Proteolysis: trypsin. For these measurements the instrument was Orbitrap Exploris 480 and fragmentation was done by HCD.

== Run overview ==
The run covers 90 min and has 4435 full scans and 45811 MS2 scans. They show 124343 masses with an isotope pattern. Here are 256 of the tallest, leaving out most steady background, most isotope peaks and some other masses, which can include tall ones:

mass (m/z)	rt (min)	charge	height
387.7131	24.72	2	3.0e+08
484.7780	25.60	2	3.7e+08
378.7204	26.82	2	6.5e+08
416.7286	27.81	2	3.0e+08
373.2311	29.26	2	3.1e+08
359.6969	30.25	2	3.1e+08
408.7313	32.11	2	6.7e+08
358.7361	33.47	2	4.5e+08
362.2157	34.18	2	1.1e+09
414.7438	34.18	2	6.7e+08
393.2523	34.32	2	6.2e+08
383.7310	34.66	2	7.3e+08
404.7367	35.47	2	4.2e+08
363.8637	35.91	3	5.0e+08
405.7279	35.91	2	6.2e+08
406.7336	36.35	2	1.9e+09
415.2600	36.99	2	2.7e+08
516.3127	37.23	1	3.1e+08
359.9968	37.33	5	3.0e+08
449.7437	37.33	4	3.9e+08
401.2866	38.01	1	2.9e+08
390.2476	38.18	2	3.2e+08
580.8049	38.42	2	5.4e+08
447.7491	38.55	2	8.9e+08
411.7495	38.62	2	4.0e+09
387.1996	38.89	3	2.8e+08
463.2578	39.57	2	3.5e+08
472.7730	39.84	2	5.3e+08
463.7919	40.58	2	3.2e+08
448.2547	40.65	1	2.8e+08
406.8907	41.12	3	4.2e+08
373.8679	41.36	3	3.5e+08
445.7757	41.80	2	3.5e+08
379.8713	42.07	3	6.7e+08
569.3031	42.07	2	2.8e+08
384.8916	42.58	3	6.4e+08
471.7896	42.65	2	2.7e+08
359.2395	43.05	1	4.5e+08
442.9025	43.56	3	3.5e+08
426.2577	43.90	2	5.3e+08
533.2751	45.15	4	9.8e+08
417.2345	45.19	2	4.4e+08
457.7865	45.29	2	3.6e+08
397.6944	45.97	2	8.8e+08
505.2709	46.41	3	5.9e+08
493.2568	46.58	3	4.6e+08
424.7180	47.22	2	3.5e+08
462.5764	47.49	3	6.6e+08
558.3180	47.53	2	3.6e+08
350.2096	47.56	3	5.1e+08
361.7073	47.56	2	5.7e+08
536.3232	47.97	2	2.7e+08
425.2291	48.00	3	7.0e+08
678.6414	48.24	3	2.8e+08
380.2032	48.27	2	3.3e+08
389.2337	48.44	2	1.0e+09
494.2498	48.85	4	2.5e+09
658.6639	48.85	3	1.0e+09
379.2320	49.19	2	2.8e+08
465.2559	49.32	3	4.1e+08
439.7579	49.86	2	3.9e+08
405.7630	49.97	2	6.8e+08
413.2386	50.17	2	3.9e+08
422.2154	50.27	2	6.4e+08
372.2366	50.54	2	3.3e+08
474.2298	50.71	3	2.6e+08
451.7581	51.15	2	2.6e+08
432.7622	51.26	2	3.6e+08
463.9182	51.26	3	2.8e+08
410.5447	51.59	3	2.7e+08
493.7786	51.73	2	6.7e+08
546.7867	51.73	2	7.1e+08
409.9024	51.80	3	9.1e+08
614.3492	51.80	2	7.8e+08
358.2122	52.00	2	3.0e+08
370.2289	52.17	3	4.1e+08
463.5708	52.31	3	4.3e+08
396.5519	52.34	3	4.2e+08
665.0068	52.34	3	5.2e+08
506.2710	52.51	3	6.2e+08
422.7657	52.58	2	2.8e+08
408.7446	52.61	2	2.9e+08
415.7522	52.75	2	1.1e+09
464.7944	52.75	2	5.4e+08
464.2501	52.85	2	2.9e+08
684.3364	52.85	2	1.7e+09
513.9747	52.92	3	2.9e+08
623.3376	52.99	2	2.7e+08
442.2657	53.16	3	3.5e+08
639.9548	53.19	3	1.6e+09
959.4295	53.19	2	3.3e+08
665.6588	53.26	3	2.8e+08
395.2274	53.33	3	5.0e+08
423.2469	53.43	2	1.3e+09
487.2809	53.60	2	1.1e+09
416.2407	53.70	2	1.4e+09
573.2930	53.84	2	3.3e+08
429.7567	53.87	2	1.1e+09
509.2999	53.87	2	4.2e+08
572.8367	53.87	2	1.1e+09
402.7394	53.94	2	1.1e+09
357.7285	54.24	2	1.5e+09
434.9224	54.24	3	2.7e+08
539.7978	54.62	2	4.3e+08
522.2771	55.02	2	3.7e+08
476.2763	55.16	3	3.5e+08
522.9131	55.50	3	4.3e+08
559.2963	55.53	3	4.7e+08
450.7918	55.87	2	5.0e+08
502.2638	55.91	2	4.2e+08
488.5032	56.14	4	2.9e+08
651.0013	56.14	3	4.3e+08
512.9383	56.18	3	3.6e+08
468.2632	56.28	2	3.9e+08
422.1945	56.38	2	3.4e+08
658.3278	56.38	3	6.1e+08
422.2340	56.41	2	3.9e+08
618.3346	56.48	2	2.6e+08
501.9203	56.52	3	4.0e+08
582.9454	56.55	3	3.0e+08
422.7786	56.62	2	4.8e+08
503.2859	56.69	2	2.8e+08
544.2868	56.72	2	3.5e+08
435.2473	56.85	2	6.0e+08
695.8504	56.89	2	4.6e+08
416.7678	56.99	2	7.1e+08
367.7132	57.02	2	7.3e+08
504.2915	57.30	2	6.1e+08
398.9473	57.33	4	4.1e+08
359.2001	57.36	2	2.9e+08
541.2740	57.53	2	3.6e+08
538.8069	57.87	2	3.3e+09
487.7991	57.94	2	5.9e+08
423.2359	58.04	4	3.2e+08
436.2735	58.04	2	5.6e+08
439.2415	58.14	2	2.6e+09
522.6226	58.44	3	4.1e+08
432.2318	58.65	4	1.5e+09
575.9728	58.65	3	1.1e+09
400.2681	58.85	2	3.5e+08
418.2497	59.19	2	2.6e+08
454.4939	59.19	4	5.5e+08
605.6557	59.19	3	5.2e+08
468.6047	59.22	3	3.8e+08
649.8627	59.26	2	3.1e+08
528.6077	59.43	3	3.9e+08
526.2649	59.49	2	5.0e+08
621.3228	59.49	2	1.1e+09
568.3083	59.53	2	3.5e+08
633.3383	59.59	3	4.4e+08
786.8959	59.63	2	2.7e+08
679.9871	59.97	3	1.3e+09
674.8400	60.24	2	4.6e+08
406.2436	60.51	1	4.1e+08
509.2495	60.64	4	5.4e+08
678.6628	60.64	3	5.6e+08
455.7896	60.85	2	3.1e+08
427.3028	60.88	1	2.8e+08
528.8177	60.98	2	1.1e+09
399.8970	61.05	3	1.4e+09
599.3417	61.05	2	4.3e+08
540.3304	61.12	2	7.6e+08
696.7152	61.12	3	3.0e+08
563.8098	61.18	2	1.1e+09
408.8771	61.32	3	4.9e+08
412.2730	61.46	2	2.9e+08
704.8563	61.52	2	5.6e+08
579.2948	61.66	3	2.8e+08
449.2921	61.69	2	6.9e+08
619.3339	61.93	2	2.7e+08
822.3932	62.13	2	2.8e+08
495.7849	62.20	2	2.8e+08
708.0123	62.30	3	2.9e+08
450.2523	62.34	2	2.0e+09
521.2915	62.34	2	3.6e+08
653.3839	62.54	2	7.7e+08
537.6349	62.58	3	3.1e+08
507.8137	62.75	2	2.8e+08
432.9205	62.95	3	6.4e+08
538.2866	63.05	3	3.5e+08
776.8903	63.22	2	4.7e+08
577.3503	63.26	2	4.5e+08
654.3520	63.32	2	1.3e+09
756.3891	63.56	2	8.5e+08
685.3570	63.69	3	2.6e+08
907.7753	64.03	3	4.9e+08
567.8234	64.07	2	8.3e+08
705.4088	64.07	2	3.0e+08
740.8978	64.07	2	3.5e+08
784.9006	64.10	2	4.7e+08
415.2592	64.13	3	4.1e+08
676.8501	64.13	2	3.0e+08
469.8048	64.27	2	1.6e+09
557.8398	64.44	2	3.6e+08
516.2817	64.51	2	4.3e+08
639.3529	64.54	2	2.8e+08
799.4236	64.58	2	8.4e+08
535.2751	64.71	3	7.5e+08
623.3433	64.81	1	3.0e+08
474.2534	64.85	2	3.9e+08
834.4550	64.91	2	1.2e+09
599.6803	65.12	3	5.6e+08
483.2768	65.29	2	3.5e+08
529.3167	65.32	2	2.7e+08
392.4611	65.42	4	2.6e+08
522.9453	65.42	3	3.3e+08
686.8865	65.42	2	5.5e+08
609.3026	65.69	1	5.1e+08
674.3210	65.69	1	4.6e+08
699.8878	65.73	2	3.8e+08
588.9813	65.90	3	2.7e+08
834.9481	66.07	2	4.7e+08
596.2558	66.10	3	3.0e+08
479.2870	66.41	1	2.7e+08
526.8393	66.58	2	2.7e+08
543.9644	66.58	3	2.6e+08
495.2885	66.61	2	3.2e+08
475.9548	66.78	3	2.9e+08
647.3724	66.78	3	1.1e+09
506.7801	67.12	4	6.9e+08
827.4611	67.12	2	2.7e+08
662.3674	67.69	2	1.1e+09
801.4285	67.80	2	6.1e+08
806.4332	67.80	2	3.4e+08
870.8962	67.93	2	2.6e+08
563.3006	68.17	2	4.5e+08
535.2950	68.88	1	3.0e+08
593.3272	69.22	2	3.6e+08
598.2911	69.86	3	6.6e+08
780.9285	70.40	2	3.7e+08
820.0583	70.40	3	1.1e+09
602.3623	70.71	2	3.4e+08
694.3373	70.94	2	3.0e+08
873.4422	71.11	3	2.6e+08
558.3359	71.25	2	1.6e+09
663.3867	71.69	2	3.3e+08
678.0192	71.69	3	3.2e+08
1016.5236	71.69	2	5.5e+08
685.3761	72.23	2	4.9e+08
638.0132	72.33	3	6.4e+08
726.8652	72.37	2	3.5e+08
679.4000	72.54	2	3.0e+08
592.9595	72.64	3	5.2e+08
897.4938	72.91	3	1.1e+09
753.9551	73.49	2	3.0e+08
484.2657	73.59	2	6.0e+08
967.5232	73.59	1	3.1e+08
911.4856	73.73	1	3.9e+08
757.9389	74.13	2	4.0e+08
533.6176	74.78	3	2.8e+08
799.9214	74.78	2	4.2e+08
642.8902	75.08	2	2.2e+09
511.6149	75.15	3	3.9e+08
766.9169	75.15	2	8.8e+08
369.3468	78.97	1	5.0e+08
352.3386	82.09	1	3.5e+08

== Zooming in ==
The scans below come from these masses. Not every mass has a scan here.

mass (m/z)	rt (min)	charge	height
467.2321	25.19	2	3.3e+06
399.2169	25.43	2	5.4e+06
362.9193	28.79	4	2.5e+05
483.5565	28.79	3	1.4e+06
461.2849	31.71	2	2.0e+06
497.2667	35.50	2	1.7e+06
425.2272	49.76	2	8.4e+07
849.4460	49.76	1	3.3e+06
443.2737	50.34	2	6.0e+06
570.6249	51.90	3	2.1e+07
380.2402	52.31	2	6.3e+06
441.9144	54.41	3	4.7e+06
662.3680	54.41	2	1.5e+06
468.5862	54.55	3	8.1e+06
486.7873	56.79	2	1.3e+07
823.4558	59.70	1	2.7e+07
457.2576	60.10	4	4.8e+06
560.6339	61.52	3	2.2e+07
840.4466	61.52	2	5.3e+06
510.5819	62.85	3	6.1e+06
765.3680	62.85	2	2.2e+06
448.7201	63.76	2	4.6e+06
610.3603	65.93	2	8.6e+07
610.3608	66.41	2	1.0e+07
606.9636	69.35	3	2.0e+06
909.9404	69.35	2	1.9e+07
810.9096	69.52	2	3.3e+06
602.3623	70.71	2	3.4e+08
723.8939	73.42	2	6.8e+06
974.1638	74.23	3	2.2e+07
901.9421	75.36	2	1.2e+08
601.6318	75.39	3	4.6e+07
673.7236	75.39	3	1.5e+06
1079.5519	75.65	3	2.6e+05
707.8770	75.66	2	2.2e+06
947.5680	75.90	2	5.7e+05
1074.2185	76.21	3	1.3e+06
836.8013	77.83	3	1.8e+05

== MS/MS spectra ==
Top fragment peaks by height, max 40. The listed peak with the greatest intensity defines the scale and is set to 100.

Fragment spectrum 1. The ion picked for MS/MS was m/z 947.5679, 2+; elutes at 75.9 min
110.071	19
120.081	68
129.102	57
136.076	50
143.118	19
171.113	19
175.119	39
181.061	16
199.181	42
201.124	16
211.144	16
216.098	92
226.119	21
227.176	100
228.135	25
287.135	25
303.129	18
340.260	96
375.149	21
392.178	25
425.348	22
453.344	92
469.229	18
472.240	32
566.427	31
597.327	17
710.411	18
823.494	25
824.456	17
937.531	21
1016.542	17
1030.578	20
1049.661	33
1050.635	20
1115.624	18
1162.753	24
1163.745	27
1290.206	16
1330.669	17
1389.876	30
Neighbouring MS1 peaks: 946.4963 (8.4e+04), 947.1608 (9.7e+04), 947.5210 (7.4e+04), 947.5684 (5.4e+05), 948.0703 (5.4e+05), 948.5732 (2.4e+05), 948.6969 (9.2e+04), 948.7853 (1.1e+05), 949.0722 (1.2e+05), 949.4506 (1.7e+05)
Best match: LLILLKPEEILGGISQSA (high, 90%)
Labelled peaks: 227.176 b2, 340.260 b3, 453.344 b4, 199.181 a2, 1049.661 b9, 566.427 b5, 1389.876 b13, 287.135 y3-18, 228.135 internal LGG, 392.178 y4, 1162.753 b10, 425.348 a4, 375.149 y4-17, 469.229 internal PEEI, 303.129 internal SQS

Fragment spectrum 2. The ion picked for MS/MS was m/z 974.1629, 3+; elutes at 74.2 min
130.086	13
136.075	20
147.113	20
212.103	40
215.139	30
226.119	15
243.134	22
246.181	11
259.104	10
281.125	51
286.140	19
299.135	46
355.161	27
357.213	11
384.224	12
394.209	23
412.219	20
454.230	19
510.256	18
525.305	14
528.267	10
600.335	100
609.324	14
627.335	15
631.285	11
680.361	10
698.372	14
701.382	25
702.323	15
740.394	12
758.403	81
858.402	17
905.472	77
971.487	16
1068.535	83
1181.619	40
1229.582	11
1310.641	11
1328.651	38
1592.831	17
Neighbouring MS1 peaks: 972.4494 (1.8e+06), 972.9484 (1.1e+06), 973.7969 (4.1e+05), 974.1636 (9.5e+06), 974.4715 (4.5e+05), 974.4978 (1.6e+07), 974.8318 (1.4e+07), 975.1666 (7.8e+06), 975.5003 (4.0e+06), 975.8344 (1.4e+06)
Best match: EILGDVAC[Carbamidomethyl]ISGNVPNSLLYFGTPQEVK (very high, 99%)
Labelled peaks: 600.335 y5, 1068.535 y9, 758.403 y7, 905.472 y8, 281.125 internal PNS-18, 299.135 internal PNS, 212.103 internal PN, 1181.619 y10, 1328.651 b13, 215.139 a2, 355.161 internal PQE, 701.382 y6, 243.134 b2, 147.113 y1, 136.075 Y immonium, 412.219 internal PNSL, 454.230 internal PQEV, 286.140 internal LGD, 510.256 b5-18, 1592.831 y14, 858.402 b8, 971.487 b9, 627.335 b6, 226.119 internal PQ, 609.324 b6-18, 525.305 internal PNSLL, 698.372 b7, 130.086 y1-17, 740.394 y7-18, 357.213 y3-18, 246.181 y2, 1229.582 b12, 1310.641 b13-18, 680.361 b7-18, 528.267 b5, 259.104 internal SGN

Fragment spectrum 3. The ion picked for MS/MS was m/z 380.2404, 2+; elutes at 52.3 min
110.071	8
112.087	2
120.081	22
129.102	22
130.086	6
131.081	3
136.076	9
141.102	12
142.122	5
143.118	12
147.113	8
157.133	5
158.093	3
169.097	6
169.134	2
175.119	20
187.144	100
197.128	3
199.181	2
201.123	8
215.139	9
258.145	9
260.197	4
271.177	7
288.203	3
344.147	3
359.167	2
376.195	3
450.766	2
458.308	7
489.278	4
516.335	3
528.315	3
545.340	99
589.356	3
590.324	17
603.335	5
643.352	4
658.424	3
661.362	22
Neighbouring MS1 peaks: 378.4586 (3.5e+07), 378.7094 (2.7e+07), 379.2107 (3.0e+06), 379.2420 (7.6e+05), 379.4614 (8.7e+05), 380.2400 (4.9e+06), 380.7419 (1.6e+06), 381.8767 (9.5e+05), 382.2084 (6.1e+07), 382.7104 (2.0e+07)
Best match: TISGLLR (high, 90%) / TLSGLLR (very low, 5%)
Labelled peaks (top candidate): 187.144 a2, 545.340 y5, 175.119 y1, 215.139 b2, 258.145 internal ISG, 201.123 internal IS, 458.308 y4, 271.177 y2-17, 288.203 y2, 197.128 b2-18, 158.093 y1-17, 528.315 y5-17, 658.424 y6, 112.087 R-17 immonium

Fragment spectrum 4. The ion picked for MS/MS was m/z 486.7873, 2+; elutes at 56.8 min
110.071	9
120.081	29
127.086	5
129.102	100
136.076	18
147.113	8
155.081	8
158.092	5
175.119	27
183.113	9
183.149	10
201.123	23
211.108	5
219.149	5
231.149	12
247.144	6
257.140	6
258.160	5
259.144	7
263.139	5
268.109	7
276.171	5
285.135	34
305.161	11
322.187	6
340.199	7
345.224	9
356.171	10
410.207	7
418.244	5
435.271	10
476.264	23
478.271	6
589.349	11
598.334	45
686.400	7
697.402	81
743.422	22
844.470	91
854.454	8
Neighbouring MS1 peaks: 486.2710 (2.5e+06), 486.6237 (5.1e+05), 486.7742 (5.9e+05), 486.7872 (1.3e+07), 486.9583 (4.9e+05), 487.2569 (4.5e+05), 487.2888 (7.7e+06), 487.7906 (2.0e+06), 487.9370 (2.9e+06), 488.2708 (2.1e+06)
Best match: KFVYLFR (very high, 99%)
Labelled peaks: 844.470 y6, 697.402 y5, 598.334 y4, 120.081 F immonium, 175.119 y1, 136.076 Y immonium, 305.161 y2-17, 435.271 y3, 259.144 b2-17, 410.207 internal FVY, 478.271 prec-17^2+, 247.144 internal FV, 322.187 y2, 158.092 y1-17, 276.171 b2, 258.160 b2-18, 219.149 internal FV-28, 418.244 y3-17, 263.139 internal VY

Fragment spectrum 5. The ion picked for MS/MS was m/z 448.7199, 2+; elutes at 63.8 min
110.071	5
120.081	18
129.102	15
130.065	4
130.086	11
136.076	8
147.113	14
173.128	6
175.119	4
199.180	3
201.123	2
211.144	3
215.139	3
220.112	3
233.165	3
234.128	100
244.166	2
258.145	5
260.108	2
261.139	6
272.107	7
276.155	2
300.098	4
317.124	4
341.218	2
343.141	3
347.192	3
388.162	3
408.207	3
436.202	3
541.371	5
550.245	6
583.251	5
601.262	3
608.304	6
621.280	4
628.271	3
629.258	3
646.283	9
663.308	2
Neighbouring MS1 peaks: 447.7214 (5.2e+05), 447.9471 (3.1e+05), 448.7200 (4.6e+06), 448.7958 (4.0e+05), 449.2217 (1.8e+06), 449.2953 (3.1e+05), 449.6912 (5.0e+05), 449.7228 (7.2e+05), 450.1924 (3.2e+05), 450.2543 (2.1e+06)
Best match: no peptide assigned

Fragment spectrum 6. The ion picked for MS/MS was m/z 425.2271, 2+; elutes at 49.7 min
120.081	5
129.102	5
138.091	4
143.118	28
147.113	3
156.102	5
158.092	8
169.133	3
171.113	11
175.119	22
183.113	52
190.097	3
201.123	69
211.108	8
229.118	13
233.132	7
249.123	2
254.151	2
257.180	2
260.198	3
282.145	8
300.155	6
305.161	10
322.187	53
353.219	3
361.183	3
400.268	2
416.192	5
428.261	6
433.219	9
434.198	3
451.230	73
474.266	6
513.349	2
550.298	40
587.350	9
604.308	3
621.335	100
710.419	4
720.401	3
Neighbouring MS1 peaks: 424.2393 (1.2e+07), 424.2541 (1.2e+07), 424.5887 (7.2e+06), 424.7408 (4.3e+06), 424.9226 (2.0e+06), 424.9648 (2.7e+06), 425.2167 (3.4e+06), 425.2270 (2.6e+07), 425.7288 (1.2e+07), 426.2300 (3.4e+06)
Best match: EVAVEFR (very high, 99%)
Labelled peaks: 621.335 y5, 451.230 y3, 201.123 a2, 322.187 y2, 550.298 y4, 143.118 internal VA-28, 175.119 y1, 229.118 b2, 171.113 internal VA, 305.161 y2-17, 433.219 y3-18, 211.108 b2-18, 158.092 y1-17, 282.145 b3-18, 300.155 b3, 120.081 F immonium, 720.401 y6, 604.308 y5-17

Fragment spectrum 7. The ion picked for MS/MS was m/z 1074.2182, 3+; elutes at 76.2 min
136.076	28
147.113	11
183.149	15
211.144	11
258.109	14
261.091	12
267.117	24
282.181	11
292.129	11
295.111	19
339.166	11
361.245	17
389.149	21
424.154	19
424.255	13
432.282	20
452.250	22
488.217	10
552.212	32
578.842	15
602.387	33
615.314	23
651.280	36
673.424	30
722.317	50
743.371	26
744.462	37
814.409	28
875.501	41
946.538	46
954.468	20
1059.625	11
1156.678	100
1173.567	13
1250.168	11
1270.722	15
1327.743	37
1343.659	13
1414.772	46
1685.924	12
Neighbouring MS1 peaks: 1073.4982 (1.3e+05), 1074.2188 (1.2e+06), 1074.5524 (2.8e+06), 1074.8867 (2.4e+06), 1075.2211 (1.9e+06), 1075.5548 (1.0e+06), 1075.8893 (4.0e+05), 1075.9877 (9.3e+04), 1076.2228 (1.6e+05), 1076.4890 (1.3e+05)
Best match: YMEQVAPSGPIYQAGTLSGNPLAMAAGLATLK (very high, 99%)
Labelled peaks: 1156.678 y12, 722.317 b6, 1414.772 y15, 946.538 y10, 875.501 y9, 744.462 y8, 1327.743 y14, 651.280 b5, 602.387 y6, 552.212 b4, 673.424 y7, 136.076 Y immonium, 267.117 a2, 615.314 internal PSGPIY, 452.250 internal PSGPI, 389.149 internal MEQ, 432.282 y4, 295.111 b2, 424.154 b3, 361.245 y3, 578.842 y12^2+, 1270.722 y13, 183.149 internal PI-28, 258.109 internal EQ, 1173.567 b11, 1685.924 y18, 261.091 internal ME, 339.166 internal PSGP, 211.144 internal PI, 1250.168 y26^2+, 1059.625 y11, 292.129 internal YQ, 147.113 y1, 282.181 internal PLA, 488.217 internal MEQV

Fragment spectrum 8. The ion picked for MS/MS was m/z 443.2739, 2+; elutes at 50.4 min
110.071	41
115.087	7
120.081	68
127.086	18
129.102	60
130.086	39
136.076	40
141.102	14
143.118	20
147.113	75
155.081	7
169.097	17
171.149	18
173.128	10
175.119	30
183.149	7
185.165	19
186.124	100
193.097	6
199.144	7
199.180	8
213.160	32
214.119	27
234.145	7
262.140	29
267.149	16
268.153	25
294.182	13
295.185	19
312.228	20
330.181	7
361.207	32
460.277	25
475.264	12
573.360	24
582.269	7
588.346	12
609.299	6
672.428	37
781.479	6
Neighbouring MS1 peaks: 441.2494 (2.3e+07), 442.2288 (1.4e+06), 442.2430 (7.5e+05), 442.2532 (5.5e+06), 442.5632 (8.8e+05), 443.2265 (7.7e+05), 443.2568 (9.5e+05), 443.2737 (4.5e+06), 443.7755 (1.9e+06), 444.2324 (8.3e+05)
Best match: NVVIVVDK (very high, 99%)
Labelled peaks: 186.124 a2, 147.113 y1, 129.102 y1-18, 130.086 y1-17, 672.428 y6, 361.207 y3, 262.140 y2, 214.119 b2, 460.277 y4, 573.360 y5, 312.228 internal VVI

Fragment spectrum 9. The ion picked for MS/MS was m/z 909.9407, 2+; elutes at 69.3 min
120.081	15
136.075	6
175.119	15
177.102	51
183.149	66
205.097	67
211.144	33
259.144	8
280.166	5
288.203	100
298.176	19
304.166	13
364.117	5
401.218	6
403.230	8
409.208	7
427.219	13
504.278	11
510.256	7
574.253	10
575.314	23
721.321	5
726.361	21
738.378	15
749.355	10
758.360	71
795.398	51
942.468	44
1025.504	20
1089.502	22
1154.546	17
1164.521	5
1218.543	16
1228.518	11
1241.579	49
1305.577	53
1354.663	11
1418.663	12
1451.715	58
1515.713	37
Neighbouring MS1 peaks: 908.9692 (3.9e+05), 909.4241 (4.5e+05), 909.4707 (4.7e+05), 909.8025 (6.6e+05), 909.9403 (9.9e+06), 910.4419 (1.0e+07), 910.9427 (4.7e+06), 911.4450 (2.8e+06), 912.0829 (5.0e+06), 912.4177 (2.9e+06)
Best match: GFVPLSEM[Oxidation]FGYATDLR (very high, 99%)
Labelled peaks: 288.203 y2, 758.360 y13^2+, 205.097 b2, 183.149 internal PL-28, 1451.715 y13-64, 1305.577 y11, 795.398 y7, 177.102 a2, 1241.579 y11-64, 942.468 y8, 1515.713 y13, 211.144 internal PL, 575.314 y5, 1089.502 y9, 726.361 y13-64^2+, 1025.504 y9-64, 298.176 internal PLS, 1154.546 y10-64, 1218.543 y10, 120.081 F immonium, 175.119 y1, 738.378 y6, 304.166 b3, 427.219 internal PLSE, 1418.663 y12, 1354.663 y12-64, 504.278 y4, 749.355 y13-18^2+, 574.253 internal PLSEM[Oxidation], 403.230 y3, 401.218 b4, 136.075 Y immonium, 280.166 internal PLS-18, 364.117 internal SEM[Oxidation], 721.321 internal PLSEM[Oxidation]F

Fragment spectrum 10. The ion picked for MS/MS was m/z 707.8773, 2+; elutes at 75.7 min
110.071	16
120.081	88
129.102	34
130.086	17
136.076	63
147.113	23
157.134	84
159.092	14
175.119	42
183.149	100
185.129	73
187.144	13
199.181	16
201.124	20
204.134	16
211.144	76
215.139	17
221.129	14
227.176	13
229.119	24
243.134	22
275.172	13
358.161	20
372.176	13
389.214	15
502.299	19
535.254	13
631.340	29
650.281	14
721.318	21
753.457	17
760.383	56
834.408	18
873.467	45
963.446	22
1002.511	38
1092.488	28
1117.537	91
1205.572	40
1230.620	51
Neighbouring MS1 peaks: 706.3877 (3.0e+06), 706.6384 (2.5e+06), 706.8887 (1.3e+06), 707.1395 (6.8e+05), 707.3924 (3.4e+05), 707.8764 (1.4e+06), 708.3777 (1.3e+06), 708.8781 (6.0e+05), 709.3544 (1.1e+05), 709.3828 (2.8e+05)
Best match: ALLDELEEIVDR (very high, 99%)
Labelled peaks: 1117.537 y9, 157.134 a2, 185.129 b2, 760.383 y6, 1230.620 y10, 873.467 y7, 175.119 y1, 1002.511 y8, 631.340 y5, 229.119 internal LD, 243.134 internal EL, 201.124 internal LD-28, 358.161 internal LDE, 502.299 y4, 215.139 internal EL-28, 199.181 internal LL-28, 389.214 y3, 227.176 internal LL, 372.176 internal ELE

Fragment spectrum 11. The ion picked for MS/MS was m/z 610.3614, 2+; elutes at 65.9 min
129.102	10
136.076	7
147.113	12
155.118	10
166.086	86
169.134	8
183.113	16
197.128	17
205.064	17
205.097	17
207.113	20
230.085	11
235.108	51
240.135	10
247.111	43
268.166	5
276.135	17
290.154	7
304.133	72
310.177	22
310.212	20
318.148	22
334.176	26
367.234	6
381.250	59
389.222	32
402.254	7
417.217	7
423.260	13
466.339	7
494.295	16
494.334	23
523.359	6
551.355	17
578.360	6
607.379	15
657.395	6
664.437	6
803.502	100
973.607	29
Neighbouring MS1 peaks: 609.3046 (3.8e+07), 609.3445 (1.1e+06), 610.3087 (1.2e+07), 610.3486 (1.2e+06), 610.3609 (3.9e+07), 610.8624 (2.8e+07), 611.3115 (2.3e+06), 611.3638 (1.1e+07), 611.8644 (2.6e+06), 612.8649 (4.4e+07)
Best match: VM[Oxidation]GLPVIAIYK (very high, 99%)
Labelled peaks: 803.502 y7, 304.133 b3, 381.250 internal PVIA, 247.111 b2, 389.222 a4, 973.607 y9, 494.334 internal PVIAI, 318.148 internal M[Oxidation]GL, 310.177 y2, 310.212 internal LPV, 205.064 internal M[Oxidation]G, 197.128 internal PV, 276.135 a3, 494.295 y4, 183.113 b2-64, 607.379 y5, 423.260 y3, 147.113 y1, 240.135 b3-64, 129.102 y1-18, 169.134 internal PV-28, 136.076 Y immonium, 402.254 y7^2+, 417.217 b4, 657.395 internal PVIAIY, 367.234 internal GLPV, 578.360 prec-64^2+, 268.166 internal GLP

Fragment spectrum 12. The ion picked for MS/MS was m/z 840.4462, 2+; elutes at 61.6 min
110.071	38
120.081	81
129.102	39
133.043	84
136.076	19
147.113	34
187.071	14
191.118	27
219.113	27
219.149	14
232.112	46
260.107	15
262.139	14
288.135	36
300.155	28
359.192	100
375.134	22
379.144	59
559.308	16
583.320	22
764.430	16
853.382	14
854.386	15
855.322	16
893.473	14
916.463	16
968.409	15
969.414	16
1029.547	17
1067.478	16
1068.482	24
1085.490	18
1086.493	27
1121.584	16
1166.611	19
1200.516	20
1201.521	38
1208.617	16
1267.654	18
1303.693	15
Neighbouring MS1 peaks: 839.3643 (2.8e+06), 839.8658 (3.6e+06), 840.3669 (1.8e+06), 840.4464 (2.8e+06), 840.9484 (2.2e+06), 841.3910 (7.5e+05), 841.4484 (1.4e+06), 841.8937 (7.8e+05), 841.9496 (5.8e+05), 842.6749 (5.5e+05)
Best match: GEILTHLELDSLPDK (very high, 99%)
Labelled peaks: 359.192 y3, 129.102 y1-18, 110.071 H immonium, 147.113 y1, 300.155 b3, 1166.611 y10, 1267.654 y11, 1029.547 y9, 1208.617 b11, 1121.584 b10, 764.430 b7, 916.463 y8, 559.308 y5, 1303.693 b12-18, 893.473 b8, 262.139 y2, 187.071 b2

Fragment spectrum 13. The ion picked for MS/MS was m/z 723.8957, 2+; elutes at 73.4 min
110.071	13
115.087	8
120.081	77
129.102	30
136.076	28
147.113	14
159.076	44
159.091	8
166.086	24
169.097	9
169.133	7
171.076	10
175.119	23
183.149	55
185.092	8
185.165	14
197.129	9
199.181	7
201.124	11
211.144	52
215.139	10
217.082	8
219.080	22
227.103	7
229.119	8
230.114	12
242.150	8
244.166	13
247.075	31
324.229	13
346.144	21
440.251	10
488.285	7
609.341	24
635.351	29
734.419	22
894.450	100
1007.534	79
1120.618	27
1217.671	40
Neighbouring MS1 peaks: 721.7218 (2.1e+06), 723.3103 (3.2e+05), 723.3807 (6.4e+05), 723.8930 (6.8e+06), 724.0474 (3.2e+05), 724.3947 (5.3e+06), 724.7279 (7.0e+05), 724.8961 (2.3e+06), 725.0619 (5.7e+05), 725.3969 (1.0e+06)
Best match: TGAPLIC[Carbamidomethyl]VFELAR (very high, 99%)
Labelled peaks: 894.450 y7, 1007.534 y8, 120.081 F immonium, 183.149 internal PL-28, 211.144 internal PL, 159.076 b2, 1217.671 y10, 635.351 y5, 1120.618 y9, 609.341 y10^2+, 175.119 y1, 734.419 y6, 324.229 internal PLI, 230.114 b3, 440.251 b5, 169.097 internal AP, 488.285 y4

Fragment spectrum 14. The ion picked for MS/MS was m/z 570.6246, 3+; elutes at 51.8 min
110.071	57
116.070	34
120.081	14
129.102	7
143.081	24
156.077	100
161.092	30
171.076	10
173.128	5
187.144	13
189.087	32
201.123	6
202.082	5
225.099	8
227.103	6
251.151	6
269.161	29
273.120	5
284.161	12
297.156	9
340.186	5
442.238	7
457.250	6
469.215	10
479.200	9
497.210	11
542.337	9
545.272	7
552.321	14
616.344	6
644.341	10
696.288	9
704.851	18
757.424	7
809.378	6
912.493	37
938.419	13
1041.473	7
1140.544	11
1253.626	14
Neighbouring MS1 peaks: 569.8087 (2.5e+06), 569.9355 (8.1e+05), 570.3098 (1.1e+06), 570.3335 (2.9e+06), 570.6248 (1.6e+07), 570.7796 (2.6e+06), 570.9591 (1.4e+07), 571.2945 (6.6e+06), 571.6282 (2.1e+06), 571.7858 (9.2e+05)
Best match: STISNASHPAQTFVLH (high, 90%)
Labelled peaks: 156.077 y1, 110.071 H immonium, 912.493 y8, 189.087 b2, 161.092 a2, 269.161 y2, 704.851 y13^2+, 120.081 F immonium, 284.161 b3-18, 644.341 internal PAQTFV, 171.076 b2-18, 297.156 internal PAQ, 225.099 internal SH, 545.272 internal PAQTF, 616.344 y5, 251.151 y2-18, 201.123 internal IS, 202.082 internal SN, 173.128 internal IS-28, 273.120 internal SNA

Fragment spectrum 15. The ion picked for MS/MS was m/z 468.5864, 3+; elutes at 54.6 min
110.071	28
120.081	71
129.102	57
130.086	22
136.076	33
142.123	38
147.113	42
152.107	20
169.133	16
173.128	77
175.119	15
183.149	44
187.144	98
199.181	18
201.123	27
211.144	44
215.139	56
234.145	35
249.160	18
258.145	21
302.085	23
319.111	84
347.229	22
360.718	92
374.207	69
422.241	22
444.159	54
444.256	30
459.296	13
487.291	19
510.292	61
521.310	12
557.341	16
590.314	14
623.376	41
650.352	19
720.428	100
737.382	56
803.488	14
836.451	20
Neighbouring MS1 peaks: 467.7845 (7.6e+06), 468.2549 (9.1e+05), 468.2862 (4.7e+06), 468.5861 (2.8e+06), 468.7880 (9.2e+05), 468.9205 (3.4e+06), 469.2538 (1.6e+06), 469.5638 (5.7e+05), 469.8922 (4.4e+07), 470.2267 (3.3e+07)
Best match: VFTHNFTLTAPR (high, 90%)
Labelled peaks: 120.081 F immonium, 444.256 y4, 110.071 H immonium, 557.341 y5, 175.119 y1

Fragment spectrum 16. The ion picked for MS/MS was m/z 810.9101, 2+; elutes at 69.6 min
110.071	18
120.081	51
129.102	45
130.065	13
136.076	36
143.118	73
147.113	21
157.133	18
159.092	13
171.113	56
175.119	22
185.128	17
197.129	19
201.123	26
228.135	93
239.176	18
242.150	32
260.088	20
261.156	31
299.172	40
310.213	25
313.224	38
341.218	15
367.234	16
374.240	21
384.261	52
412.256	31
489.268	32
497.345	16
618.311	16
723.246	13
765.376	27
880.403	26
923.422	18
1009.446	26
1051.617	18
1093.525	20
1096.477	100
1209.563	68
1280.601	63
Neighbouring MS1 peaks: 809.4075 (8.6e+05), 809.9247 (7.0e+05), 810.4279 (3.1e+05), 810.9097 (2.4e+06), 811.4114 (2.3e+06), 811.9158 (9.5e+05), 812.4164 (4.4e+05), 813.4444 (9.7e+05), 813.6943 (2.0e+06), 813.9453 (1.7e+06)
Best match: GLGLALSEDFEDLNK (very high, 99%)
Labelled peaks: 1096.477 y9, 228.135 b3, 143.118 a2, 1209.563 y10, 1280.601 y11, 171.113 b2, 384.261 a5, 120.081 F immonium, 129.102 y1-18, 313.224 a4, 242.150 internal GLA, 489.268 y4, 412.256 b5, 261.156 y2, 765.376 y6, 1009.446 y8, 201.123 internal LS, 880.403 y7, 147.113 y1, 374.240 y3, 157.133 internal LA-28, 185.128 internal LA, 618.311 y5, 341.218 b4

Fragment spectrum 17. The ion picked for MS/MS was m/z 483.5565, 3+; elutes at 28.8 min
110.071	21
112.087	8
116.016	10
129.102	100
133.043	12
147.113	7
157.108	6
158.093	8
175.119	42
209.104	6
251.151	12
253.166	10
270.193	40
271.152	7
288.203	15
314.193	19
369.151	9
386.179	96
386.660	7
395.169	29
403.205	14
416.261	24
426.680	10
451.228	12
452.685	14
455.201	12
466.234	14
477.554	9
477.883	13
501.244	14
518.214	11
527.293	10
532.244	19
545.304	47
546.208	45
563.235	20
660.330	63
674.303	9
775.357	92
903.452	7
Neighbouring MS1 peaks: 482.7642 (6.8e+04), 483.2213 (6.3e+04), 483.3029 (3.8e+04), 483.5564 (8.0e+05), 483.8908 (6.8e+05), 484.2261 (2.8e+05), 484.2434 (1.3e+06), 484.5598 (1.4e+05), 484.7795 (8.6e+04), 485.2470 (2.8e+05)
Best match: RNDC[Carbamidomethyl]KDDEQLR (very high, 99%)
Labelled peaks: 386.179 b3, 775.357 y6, 660.330 y5, 545.304 y4, 546.208 b4, 175.119 y1, 270.193 y2-18, 395.169 b6^2+, 416.261 y3, 532.244 y8^2+, 288.203 y2, 452.685 b7^2+, 477.883 prec-17^3+, 133.043 C(cam) immonium, 518.214 a4, 527.293 y4-18, 674.303 b5, 369.151 b3-17, 477.554 prec-18^3+, 158.093 y1-17, 112.087 R-17 immonium, 386.660 b6-17^2+, 903.452 y7, 271.152 b2, 157.108 y1-18

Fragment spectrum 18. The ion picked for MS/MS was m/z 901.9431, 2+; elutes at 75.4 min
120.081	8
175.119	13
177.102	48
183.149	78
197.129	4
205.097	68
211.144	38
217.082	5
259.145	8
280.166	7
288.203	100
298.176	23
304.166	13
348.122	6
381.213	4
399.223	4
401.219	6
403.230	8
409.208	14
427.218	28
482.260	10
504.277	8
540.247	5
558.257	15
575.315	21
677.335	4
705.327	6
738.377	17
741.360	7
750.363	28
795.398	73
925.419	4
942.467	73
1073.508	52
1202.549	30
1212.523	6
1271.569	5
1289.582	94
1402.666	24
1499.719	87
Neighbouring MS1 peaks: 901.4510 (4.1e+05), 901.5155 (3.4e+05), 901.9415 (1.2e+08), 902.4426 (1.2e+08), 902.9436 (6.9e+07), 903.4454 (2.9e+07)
Against scan 9, the neutral mass is about 16.00 Da lighter. The peaks in common include scan 9's y1, y2, y3, y4, y5, y6, y7 and y8. Moved by the same mass: scan 9's y9 to 1073.508, y10 to 1202.549, y11 to 1289.582, y12 to 1402.666, y13 to 1499.719.
Best match: GFVPLSEMFGYATDLR (very high, 99%)
Labelled peaks: 288.203 y2, 1289.582 y11, 1499.719 y13, 183.149 internal PL-28, 795.398 y7, 942.467 y8, 205.097 b2, 1073.508 y9, 177.102 a2, 211.144 internal PL, 1202.549 y10, 427.218 internal PLSE, 750.363 y13^2+, 1402.666 y12, 298.176 internal PLS, 575.315 y5, 738.377 y6, 558.257 internal PLSEM, 304.166 b3, 175.119 y1, 120.081 F immonium, 504.277 y4, 403.230 y3, 280.166 internal PLS-18, 741.360 y13-18^2+, 705.327 internal PLSEMF, 348.122 internal SEM, 401.219 b4, 217.082 internal SE, 1271.569 y11-18, 197.129 internal VP

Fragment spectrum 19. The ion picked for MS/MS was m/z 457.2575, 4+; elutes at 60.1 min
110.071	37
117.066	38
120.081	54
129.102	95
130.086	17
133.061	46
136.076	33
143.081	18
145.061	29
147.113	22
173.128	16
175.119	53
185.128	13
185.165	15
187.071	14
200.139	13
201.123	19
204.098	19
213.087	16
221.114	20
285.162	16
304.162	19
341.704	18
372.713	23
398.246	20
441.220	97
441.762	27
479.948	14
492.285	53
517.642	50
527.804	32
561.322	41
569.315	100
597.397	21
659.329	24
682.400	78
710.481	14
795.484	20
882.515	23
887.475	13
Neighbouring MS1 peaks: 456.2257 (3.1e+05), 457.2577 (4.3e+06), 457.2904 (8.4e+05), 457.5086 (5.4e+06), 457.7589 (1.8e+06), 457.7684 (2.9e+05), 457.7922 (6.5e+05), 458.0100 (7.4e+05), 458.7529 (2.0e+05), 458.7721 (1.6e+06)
Best match: GSMLRNLATSLLKHER (very high, 99%)
Labelled peaks: 569.315 y4, 441.220 y3, 682.400 y5, 492.285 y8^2+, 175.119 y1, 517.642 y13^3+, 561.322 y14^3+, 117.066 a2, 110.071 H immonium, 527.804 y9^2+, 145.061 b2, 441.762 y7^2+, 659.329 b6, 882.515 y7, 398.246 y6^2+, 795.484 y6, 221.114 y3^2+, 201.123 internal SL, 304.162 y2, 341.704 y5^2+, 173.128 internal SL-28, 285.162 y4^2+, 479.948 y12^3+, 185.128 internal LA

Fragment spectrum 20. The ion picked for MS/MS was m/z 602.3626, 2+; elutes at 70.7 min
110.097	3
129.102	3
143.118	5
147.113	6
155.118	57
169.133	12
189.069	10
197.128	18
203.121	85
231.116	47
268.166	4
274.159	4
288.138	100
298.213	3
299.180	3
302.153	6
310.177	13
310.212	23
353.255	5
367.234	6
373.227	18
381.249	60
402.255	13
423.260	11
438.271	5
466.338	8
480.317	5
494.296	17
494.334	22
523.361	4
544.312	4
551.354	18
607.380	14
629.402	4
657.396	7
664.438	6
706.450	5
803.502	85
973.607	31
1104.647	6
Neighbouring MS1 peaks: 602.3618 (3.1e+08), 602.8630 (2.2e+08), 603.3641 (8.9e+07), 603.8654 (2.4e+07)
Against scan 11, this peptide measures about 16.00 Da lighter. The peaks in common include that scan's y1, y2, y3, y4, y5, y7, y7^2+ and y9. Moved by the same mass: scan 11's b2 to 231.116, b3 to 288.138.
Best match: VMGLPVIAIYK (very high, 99%)
Labelled peaks: 288.138 b3, 203.121 a2, 803.502 y7, 381.249 internal PVIA, 231.116 b2, 973.607 y9, 310.212 internal LPV, 494.334 internal PVIAI, 197.128 internal PV, 494.296 y4, 607.380 y5, 402.255 y7^2+, 310.177 y2, 169.133 internal PV-28, 423.260 y3, 189.069 internal MG, 657.396 internal PVIAIY, 367.234 internal GLPV, 147.113 y1, 302.153 internal MGL, 1104.647 y10, 706.450 y6, 268.166 internal GLP, 544.312 y10-17^2+, 129.102 y1-18, 298.213 internal IAI

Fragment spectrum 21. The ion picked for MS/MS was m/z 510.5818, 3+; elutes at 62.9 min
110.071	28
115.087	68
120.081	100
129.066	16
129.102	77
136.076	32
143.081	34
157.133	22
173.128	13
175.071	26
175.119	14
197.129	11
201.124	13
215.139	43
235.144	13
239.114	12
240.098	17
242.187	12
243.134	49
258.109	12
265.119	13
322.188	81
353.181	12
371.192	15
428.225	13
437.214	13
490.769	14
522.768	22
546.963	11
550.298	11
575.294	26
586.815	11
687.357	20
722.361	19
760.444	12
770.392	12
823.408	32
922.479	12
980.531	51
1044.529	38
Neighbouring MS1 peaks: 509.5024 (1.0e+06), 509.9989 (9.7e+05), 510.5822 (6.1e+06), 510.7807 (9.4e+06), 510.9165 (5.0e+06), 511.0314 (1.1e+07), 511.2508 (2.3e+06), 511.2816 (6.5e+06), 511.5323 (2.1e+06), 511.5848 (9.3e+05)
Best match: DSLEYVTFFGHSK (high, 90%)
Labelled peaks: 120.081 F immonium, 129.102 y1-18, 136.076 Y immonium, 823.408 y7, 110.071 H immonium, 175.071 a2, 575.294 y5, 722.361 y6, 428.225 y4, 922.479 y8
Likely interfering peptide: AALEQLELKPIM[Oxidation]HLDFR [z=4] - 143.081 b2, 175.119 y1, 322.188 y2, 437.214 y3, 550.298 y4, 687.357 y5, 1044.529 y8

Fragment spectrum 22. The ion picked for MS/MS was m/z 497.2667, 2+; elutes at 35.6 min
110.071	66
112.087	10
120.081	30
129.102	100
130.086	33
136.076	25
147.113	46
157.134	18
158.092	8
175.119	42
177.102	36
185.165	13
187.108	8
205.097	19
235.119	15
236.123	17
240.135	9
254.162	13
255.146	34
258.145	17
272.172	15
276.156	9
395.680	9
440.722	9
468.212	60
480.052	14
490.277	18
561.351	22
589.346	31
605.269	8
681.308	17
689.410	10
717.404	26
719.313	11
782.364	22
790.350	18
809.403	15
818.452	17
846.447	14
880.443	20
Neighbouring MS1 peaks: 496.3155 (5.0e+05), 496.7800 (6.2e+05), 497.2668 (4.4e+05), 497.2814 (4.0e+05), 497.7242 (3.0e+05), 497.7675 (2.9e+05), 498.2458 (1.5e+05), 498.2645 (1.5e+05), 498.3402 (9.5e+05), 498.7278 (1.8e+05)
Best match: IAKEEFEK (high, 90%)
Labelled peaks: 129.102 y1-18, 147.113 y1, 130.086 y1-17, 120.081 F immonium, 880.443 y7, 157.134 a2, 258.145 y2-18, 681.308 y5, 809.403 y6, 440.722 y7^2+, 276.156 y2
Likely interfering peptide: RIYGVQEK [z=2] - 490.277 b4, 589.346 b5, 717.404 b6, 846.447 b7

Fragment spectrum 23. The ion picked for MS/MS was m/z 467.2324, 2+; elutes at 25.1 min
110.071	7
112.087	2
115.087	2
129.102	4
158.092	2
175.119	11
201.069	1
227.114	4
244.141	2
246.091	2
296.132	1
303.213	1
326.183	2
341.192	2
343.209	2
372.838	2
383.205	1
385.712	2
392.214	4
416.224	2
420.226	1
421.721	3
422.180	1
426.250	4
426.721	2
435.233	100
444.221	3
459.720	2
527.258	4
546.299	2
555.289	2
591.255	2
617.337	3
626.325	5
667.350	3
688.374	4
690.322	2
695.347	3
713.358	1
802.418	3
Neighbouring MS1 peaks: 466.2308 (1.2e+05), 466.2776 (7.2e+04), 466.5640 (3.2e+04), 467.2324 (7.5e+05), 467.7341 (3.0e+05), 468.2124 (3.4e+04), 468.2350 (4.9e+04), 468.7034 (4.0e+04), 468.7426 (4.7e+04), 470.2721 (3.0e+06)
Best match: MNAANEKR (high, 90%)
Labelled peaks: 175.119 y1, 688.374 y6, 802.418 y7, 617.337 y5, 158.092 y1-17, 546.299 y4, 246.091 b2, 112.087 R-17 immonium, 303.213 y2

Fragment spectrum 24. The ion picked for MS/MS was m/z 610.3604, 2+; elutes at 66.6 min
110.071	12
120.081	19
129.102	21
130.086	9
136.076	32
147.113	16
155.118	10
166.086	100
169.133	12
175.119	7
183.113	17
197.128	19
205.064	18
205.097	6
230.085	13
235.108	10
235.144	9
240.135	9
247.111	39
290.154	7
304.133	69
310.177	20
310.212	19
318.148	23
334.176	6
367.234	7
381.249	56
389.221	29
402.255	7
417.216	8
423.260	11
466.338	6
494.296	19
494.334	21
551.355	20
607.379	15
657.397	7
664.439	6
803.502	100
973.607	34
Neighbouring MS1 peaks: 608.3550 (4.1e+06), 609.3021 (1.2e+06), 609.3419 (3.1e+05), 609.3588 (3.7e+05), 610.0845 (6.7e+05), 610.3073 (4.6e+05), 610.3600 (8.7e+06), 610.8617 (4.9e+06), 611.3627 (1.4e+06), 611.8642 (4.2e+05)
The same precursor as scan 11. Shared peaks include scan 11's y1, y2, y3, y4, y5, y7, y7^2+ and y9.
Best match: VM[Oxidation]GLPVIAIYK (very high, 99%)
Labelled peaks: 803.502 y7, 304.133 b3, 381.249 internal PVIA, 247.111 b2, 973.607 y9, 136.076 Y immonium, 389.221 a4, 318.148 internal M[Oxidation]GL, 494.334 internal PVIAI, 129.102 y1-18, 310.177 y2, 197.128 internal PV, 494.296 y4, 310.212 internal LPV, 205.064 internal M[Oxidation]G, 183.113 b2-64, 147.113 y1, 607.379 y5, 169.133 internal PV-28, 423.260 y3, 240.135 b3-64, 130.086 y1-17, 417.216 b4, 402.255 y7^2+, 657.397 internal PVIAIY, 367.234 internal GLPV

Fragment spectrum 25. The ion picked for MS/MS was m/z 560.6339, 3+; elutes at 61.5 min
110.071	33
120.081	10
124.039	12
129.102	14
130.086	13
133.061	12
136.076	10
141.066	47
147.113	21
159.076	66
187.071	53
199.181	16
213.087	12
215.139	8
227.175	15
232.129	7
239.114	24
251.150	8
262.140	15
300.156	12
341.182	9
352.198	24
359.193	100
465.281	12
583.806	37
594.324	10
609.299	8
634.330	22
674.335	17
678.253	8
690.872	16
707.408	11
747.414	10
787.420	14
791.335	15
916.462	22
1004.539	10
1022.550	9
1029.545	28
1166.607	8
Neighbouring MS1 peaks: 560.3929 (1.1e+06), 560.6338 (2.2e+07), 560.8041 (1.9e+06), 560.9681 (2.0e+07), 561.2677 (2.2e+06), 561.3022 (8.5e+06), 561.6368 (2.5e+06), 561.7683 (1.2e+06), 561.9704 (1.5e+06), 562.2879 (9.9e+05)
Same neutral mass as scan 12, in a different charge state and at about the same time. Recurring here: scan 12's b2, b3, y1, y2, y3, y8, y9 and y10.
Best match: GEILTHLELDSLPDK (very high, 99%)
Labelled peaks: 359.193 y3, 159.076 a2, 187.071 b2, 583.806 y10^2+, 110.071 H immonium, 1029.545 y9, 352.198 internal LTH, 239.114 internal TH, 634.330 y11^2+, 916.462 y8, 147.113 y1, 674.335 y6, 690.872 y12^2+, 199.181 internal IL-28, 262.140 y2, 227.175 internal IL, 129.102 y1-18, 787.420 y7, 130.086 y1-17, 213.087 internal PD, 465.281 internal ILTH, 300.156 b3, 747.414 y13^2+, 341.182 y3-18, 251.150 internal HL, 1166.607 y10, 215.139 internal LT

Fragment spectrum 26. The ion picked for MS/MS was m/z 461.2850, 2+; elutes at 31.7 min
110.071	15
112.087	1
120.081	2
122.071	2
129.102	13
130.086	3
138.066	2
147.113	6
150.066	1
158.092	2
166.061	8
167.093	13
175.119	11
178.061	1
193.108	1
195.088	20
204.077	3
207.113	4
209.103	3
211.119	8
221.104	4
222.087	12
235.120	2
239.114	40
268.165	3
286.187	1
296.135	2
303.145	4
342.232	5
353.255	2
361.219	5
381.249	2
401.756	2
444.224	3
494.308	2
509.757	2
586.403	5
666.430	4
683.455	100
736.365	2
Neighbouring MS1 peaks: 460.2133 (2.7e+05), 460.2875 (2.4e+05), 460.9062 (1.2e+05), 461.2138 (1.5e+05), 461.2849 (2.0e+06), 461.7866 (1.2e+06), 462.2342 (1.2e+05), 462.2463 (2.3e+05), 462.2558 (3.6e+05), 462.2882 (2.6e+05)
Best match: THPGLIKR (high, 90%)
Labelled peaks: 683.455 y6, 239.114 b2, 110.071 H immonium, 175.119 y1, 211.119 a2, 342.232 y6^2+, 586.403 y5, 666.430 y6-17, 221.104 b2-18, 268.165 internal PGL, 381.249 internal PGLI, 158.092 y1-17, 235.120 internal HP, 112.087 R-17 immonium, 286.187 y2-17

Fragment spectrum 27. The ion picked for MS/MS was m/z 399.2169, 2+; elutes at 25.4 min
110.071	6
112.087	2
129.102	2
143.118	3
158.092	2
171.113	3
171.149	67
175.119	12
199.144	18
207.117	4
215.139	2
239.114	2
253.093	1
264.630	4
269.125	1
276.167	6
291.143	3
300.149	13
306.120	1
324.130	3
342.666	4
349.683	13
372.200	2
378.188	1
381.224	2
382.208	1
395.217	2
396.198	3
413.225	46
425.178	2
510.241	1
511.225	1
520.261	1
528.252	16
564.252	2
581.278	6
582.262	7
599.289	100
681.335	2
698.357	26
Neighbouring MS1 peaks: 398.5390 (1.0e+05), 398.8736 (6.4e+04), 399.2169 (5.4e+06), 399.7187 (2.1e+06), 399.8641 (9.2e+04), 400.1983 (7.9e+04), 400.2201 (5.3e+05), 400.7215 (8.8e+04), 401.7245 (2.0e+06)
Best match: VVADHTR (very high, 99%)
Labelled peaks: 599.289 y5, 171.149 a2, 413.225 y3, 698.357 y6, 199.144 b2, 528.252 y4, 300.149 y5^2+, 349.683 y6^2+, 175.119 y1, 582.262 y5-17, 110.071 H immonium, 581.278 y5-18, 276.167 y2, 264.630 y4^2+, 143.118 internal VA-28, 324.130 internal ADH, 396.198 y3-17, 291.143 y5-18^2+, 171.113 internal VA, 395.217 y3-18, 425.178 internal ADHT, 158.092 y1-17, 681.335 y6-17, 239.114 internal HT, 112.087 R-17 immonium, 511.225 y4-17, 253.093 internal DH, 510.241 y4-18

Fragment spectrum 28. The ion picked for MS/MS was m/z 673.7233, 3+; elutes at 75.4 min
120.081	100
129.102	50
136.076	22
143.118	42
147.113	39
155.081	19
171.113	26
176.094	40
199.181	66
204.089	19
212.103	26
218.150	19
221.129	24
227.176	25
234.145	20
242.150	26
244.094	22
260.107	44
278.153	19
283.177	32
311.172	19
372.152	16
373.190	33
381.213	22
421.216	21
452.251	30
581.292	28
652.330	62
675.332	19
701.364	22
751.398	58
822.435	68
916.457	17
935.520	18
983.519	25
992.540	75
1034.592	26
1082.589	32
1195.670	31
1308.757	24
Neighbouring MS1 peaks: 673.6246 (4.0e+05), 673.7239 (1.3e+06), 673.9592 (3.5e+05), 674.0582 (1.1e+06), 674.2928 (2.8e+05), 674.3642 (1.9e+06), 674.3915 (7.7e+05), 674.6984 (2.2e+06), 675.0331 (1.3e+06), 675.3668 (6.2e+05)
Best match: ILDQAGIILVDFKLEFGK (high, 90%)
Labelled peaks: 120.081 F immonium, 199.181 a2, 129.102 y1-18, 147.113 y1, 1082.589 y9, 1195.670 y10, 452.251 b4-18, 581.292 b6-17, 242.150 internal AGI, 983.519 y8, 227.176 b2, 1308.757 y11, 372.152 internal DQAG
Likely interfering peptide: VC[Carbamidomethyl]IVTGAASGIGLAVAEAFSK [z=3] - 234.145 y2, 260.107 b2, 373.190 b3, 381.213 y3, 652.330 y6, 701.364 b7, 751.398 y7, 822.435 y8, 916.457 b10, 935.520 y9, 992.540 y10

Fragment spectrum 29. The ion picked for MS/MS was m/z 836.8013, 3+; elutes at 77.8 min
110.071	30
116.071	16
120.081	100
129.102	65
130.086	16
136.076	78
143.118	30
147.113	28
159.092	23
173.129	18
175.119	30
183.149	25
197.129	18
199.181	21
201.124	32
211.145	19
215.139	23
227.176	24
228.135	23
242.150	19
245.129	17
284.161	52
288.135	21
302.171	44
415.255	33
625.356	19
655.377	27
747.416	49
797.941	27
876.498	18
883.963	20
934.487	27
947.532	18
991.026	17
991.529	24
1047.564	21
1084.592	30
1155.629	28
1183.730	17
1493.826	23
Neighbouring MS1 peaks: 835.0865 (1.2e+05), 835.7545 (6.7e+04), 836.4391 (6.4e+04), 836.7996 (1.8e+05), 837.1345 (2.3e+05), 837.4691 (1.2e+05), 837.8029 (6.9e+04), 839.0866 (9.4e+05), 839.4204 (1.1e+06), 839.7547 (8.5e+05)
Best match: TSLLIITGDTPGALAHALQEFALR (very high, 99%)
Labelled peaks: 120.081 F immonium, 284.161 b3-18, 747.416 y14^2+, 302.171 b3, 415.255 b4, 201.124 internal SL, 175.119 y1, 1084.592 y9, 110.071 H immonium, 1155.629 y10, 797.941 y15^2+, 934.487 y18^2+, 991.529 y19^2+ iso1, 227.176 internal LL, 1493.826 y14, 215.139 internal IT, 1047.564 y20^2+, 199.181 internal LL-28, 883.963 y17^2+, 242.150 internal LQ, 876.498 y7, 173.129 internal SL-28, 197.129 internal IT-18, 947.532 y8, 991.026 y19^2+

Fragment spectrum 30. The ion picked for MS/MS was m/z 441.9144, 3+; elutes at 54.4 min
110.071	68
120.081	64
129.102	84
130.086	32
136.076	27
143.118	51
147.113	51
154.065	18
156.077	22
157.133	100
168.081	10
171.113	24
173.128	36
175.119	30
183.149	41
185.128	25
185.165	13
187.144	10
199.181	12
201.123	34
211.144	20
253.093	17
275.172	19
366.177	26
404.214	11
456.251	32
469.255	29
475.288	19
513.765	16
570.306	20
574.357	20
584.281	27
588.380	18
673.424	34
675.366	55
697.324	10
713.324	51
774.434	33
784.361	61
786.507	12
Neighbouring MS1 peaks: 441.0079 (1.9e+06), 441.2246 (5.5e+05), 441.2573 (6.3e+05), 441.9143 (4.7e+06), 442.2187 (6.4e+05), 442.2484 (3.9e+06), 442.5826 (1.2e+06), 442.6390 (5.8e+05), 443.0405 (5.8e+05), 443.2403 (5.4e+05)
Best match: ALLDHVSAIEGAK (very high, 99%)
Labelled peaks: 157.133 a2, 129.102 y1-18, 110.071 H immonium, 675.366 y7, 147.113 y1, 201.123 y2-17, 774.434 y8, 456.251 y9^2+, 130.086 y1-17, 366.177 internal LDH, 185.128 b2, 570.306 y11^2+, 275.172 y3, 513.765 y10^2+, 404.214 y4

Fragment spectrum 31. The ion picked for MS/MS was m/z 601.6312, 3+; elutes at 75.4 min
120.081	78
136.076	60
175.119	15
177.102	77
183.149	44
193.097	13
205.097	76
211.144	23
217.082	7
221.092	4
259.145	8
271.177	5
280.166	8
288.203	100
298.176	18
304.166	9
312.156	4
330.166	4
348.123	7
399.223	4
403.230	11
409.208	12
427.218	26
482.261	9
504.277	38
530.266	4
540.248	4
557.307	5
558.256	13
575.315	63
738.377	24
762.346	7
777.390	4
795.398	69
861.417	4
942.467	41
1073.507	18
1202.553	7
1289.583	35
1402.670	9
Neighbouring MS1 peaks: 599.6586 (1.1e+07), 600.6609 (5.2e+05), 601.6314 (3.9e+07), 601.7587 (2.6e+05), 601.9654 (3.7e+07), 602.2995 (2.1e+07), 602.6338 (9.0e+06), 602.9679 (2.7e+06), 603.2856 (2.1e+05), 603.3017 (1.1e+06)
The same neutral mass as scan 18, at another charge and at about the same time. Shared peaks include that scan's y5, y6, y7, y8, y9, y10, y11 and y12.
Best match: GFVPLSEMFGYATDLR (very high, 99%)
Labelled peaks: 288.203 y2, 120.081 F immonium, 177.102 a2, 205.097 b2, 795.398 y7, 575.315 y5, 136.076 Y immonium, 183.149 internal PL-28, 942.467 y8, 504.277 y4, 1289.583 y11, 427.218 internal PLSE, 738.377 y6, 211.144 internal PL, 1073.507 y9, 298.176 internal PLS, 175.119 y1, 193.097 internal GY-28, 558.256 internal PLSEM, 403.230 y3, 304.166 b3, 1402.670 y12, 280.166 internal PLS-18, 1202.553 y10, 348.123 internal SEM, 217.082 internal SE, 557.307 y5-18, 271.177 y2-17, 861.417 b8, 777.390 y7-18, 221.092 internal GY, 330.166 internal LSE, 312.156 internal LSE-18

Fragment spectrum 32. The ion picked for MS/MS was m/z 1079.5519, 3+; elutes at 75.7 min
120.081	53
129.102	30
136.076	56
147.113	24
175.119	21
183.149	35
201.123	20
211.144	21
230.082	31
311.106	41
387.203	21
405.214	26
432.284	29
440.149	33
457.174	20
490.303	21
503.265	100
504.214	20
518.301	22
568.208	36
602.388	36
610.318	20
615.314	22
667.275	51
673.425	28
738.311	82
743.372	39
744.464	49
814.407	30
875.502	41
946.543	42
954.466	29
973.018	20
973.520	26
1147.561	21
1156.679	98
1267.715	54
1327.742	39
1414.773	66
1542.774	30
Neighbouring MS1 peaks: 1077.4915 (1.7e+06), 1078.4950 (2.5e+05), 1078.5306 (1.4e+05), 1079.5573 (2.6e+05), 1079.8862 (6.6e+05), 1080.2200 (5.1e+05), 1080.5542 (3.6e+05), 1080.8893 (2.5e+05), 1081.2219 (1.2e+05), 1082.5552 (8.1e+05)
Against scan 7, this peptide measures about 16.00 Da heavier. The peaks in common include that scan's y6, y7, y8, y9, y10, y12, y14 and y15. Moved by the same mass: that scan's b2 to 311.106, b3 to 440.149, b4 to 568.208, b5 to 667.275, b6 to 738.311.
Best match: YM[Oxidation]EQVAPSGPIYQAGTLSGNPLAMAAGLATLK (high, 90%)
Labelled peaks: 1156.679 y12, 738.311 b6, 1414.773 y15, 136.076 Y immonium, 667.275 b5, 744.464 y8, 946.543 y10, 311.106 b2, 875.502 y9, 1327.742 y14, 602.388 y6, 568.208 b4, 183.149 internal PI-28, 440.149 b3, 129.102 y1-18, 432.284 y4, 673.425 y7, 405.214 internal IYQ, 147.113 y1, 615.314 internal PSGPIY, 211.144 internal PI, 201.123 internal LS, 504.214 internal M[Oxidation]EQV

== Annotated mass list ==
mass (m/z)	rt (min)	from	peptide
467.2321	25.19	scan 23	MNAANEKR
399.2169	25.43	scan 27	VVADHTR
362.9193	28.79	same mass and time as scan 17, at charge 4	RNDC[Carbamidomethyl]KDDEQLR
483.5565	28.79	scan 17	RNDC[Carbamidomethyl]KDDEQLR
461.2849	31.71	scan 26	THPGLIKR
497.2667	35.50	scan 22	IAKEEFEK
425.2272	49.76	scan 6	EVAVEFR
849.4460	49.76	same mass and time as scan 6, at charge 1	EVAVEFR
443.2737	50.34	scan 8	NVVIVVDK
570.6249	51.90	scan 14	STISNASHPAQTFVLH
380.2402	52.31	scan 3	TISGLLR
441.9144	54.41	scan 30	ALLDHVSAIEGAK
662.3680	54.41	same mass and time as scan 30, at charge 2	ALLDHVSAIEGAK
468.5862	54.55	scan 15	VFTHNFTLTAPR
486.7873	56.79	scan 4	KFVYLFR
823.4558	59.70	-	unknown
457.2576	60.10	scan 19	GSMLRNLATSLLKHER
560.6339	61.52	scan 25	GEILTHLELDSLPDK
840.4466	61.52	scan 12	GEILTHLELDSLPDK
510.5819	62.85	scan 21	DSLEYVTFFGHSK
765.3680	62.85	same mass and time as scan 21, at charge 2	DSLEYVTFFGHSK
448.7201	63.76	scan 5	unknown
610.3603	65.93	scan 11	VM[Oxidation]GLPVIAIYK
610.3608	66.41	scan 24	VM[Oxidation]GLPVIAIYK
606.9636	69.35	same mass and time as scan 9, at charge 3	GFVPLSEM[Oxidation]FGYATDLR
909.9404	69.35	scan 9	GFVPLSEM[Oxidation]FGYATDLR
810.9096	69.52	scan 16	GLGLALSEDFEDLNK
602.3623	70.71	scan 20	VMGLPVIAIYK
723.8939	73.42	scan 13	TGAPLIC[Carbamidomethyl]VFELAR
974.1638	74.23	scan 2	EILGDVAC[Carbamidomethyl]ISGNVPNSLLYFGTPQEVK
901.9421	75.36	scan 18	GFVPLSEMFGYATDLR
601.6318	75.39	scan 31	GFVPLSEMFGYATDLR
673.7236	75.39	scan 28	ILDQAGIILVDFKLEFGK
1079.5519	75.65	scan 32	YM[Oxidation]EQVAPSGPIYQAGTLSGNPLAMAAGLATLK
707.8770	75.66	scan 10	ALLDELEEIVDR
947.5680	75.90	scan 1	LLILLKPEEILGGISQSA
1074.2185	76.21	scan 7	YMEQVAPSGPIYQAGTLSGNPLAMAAGLATLK
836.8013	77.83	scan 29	TSLLIITGDTPGALAHALQEFALR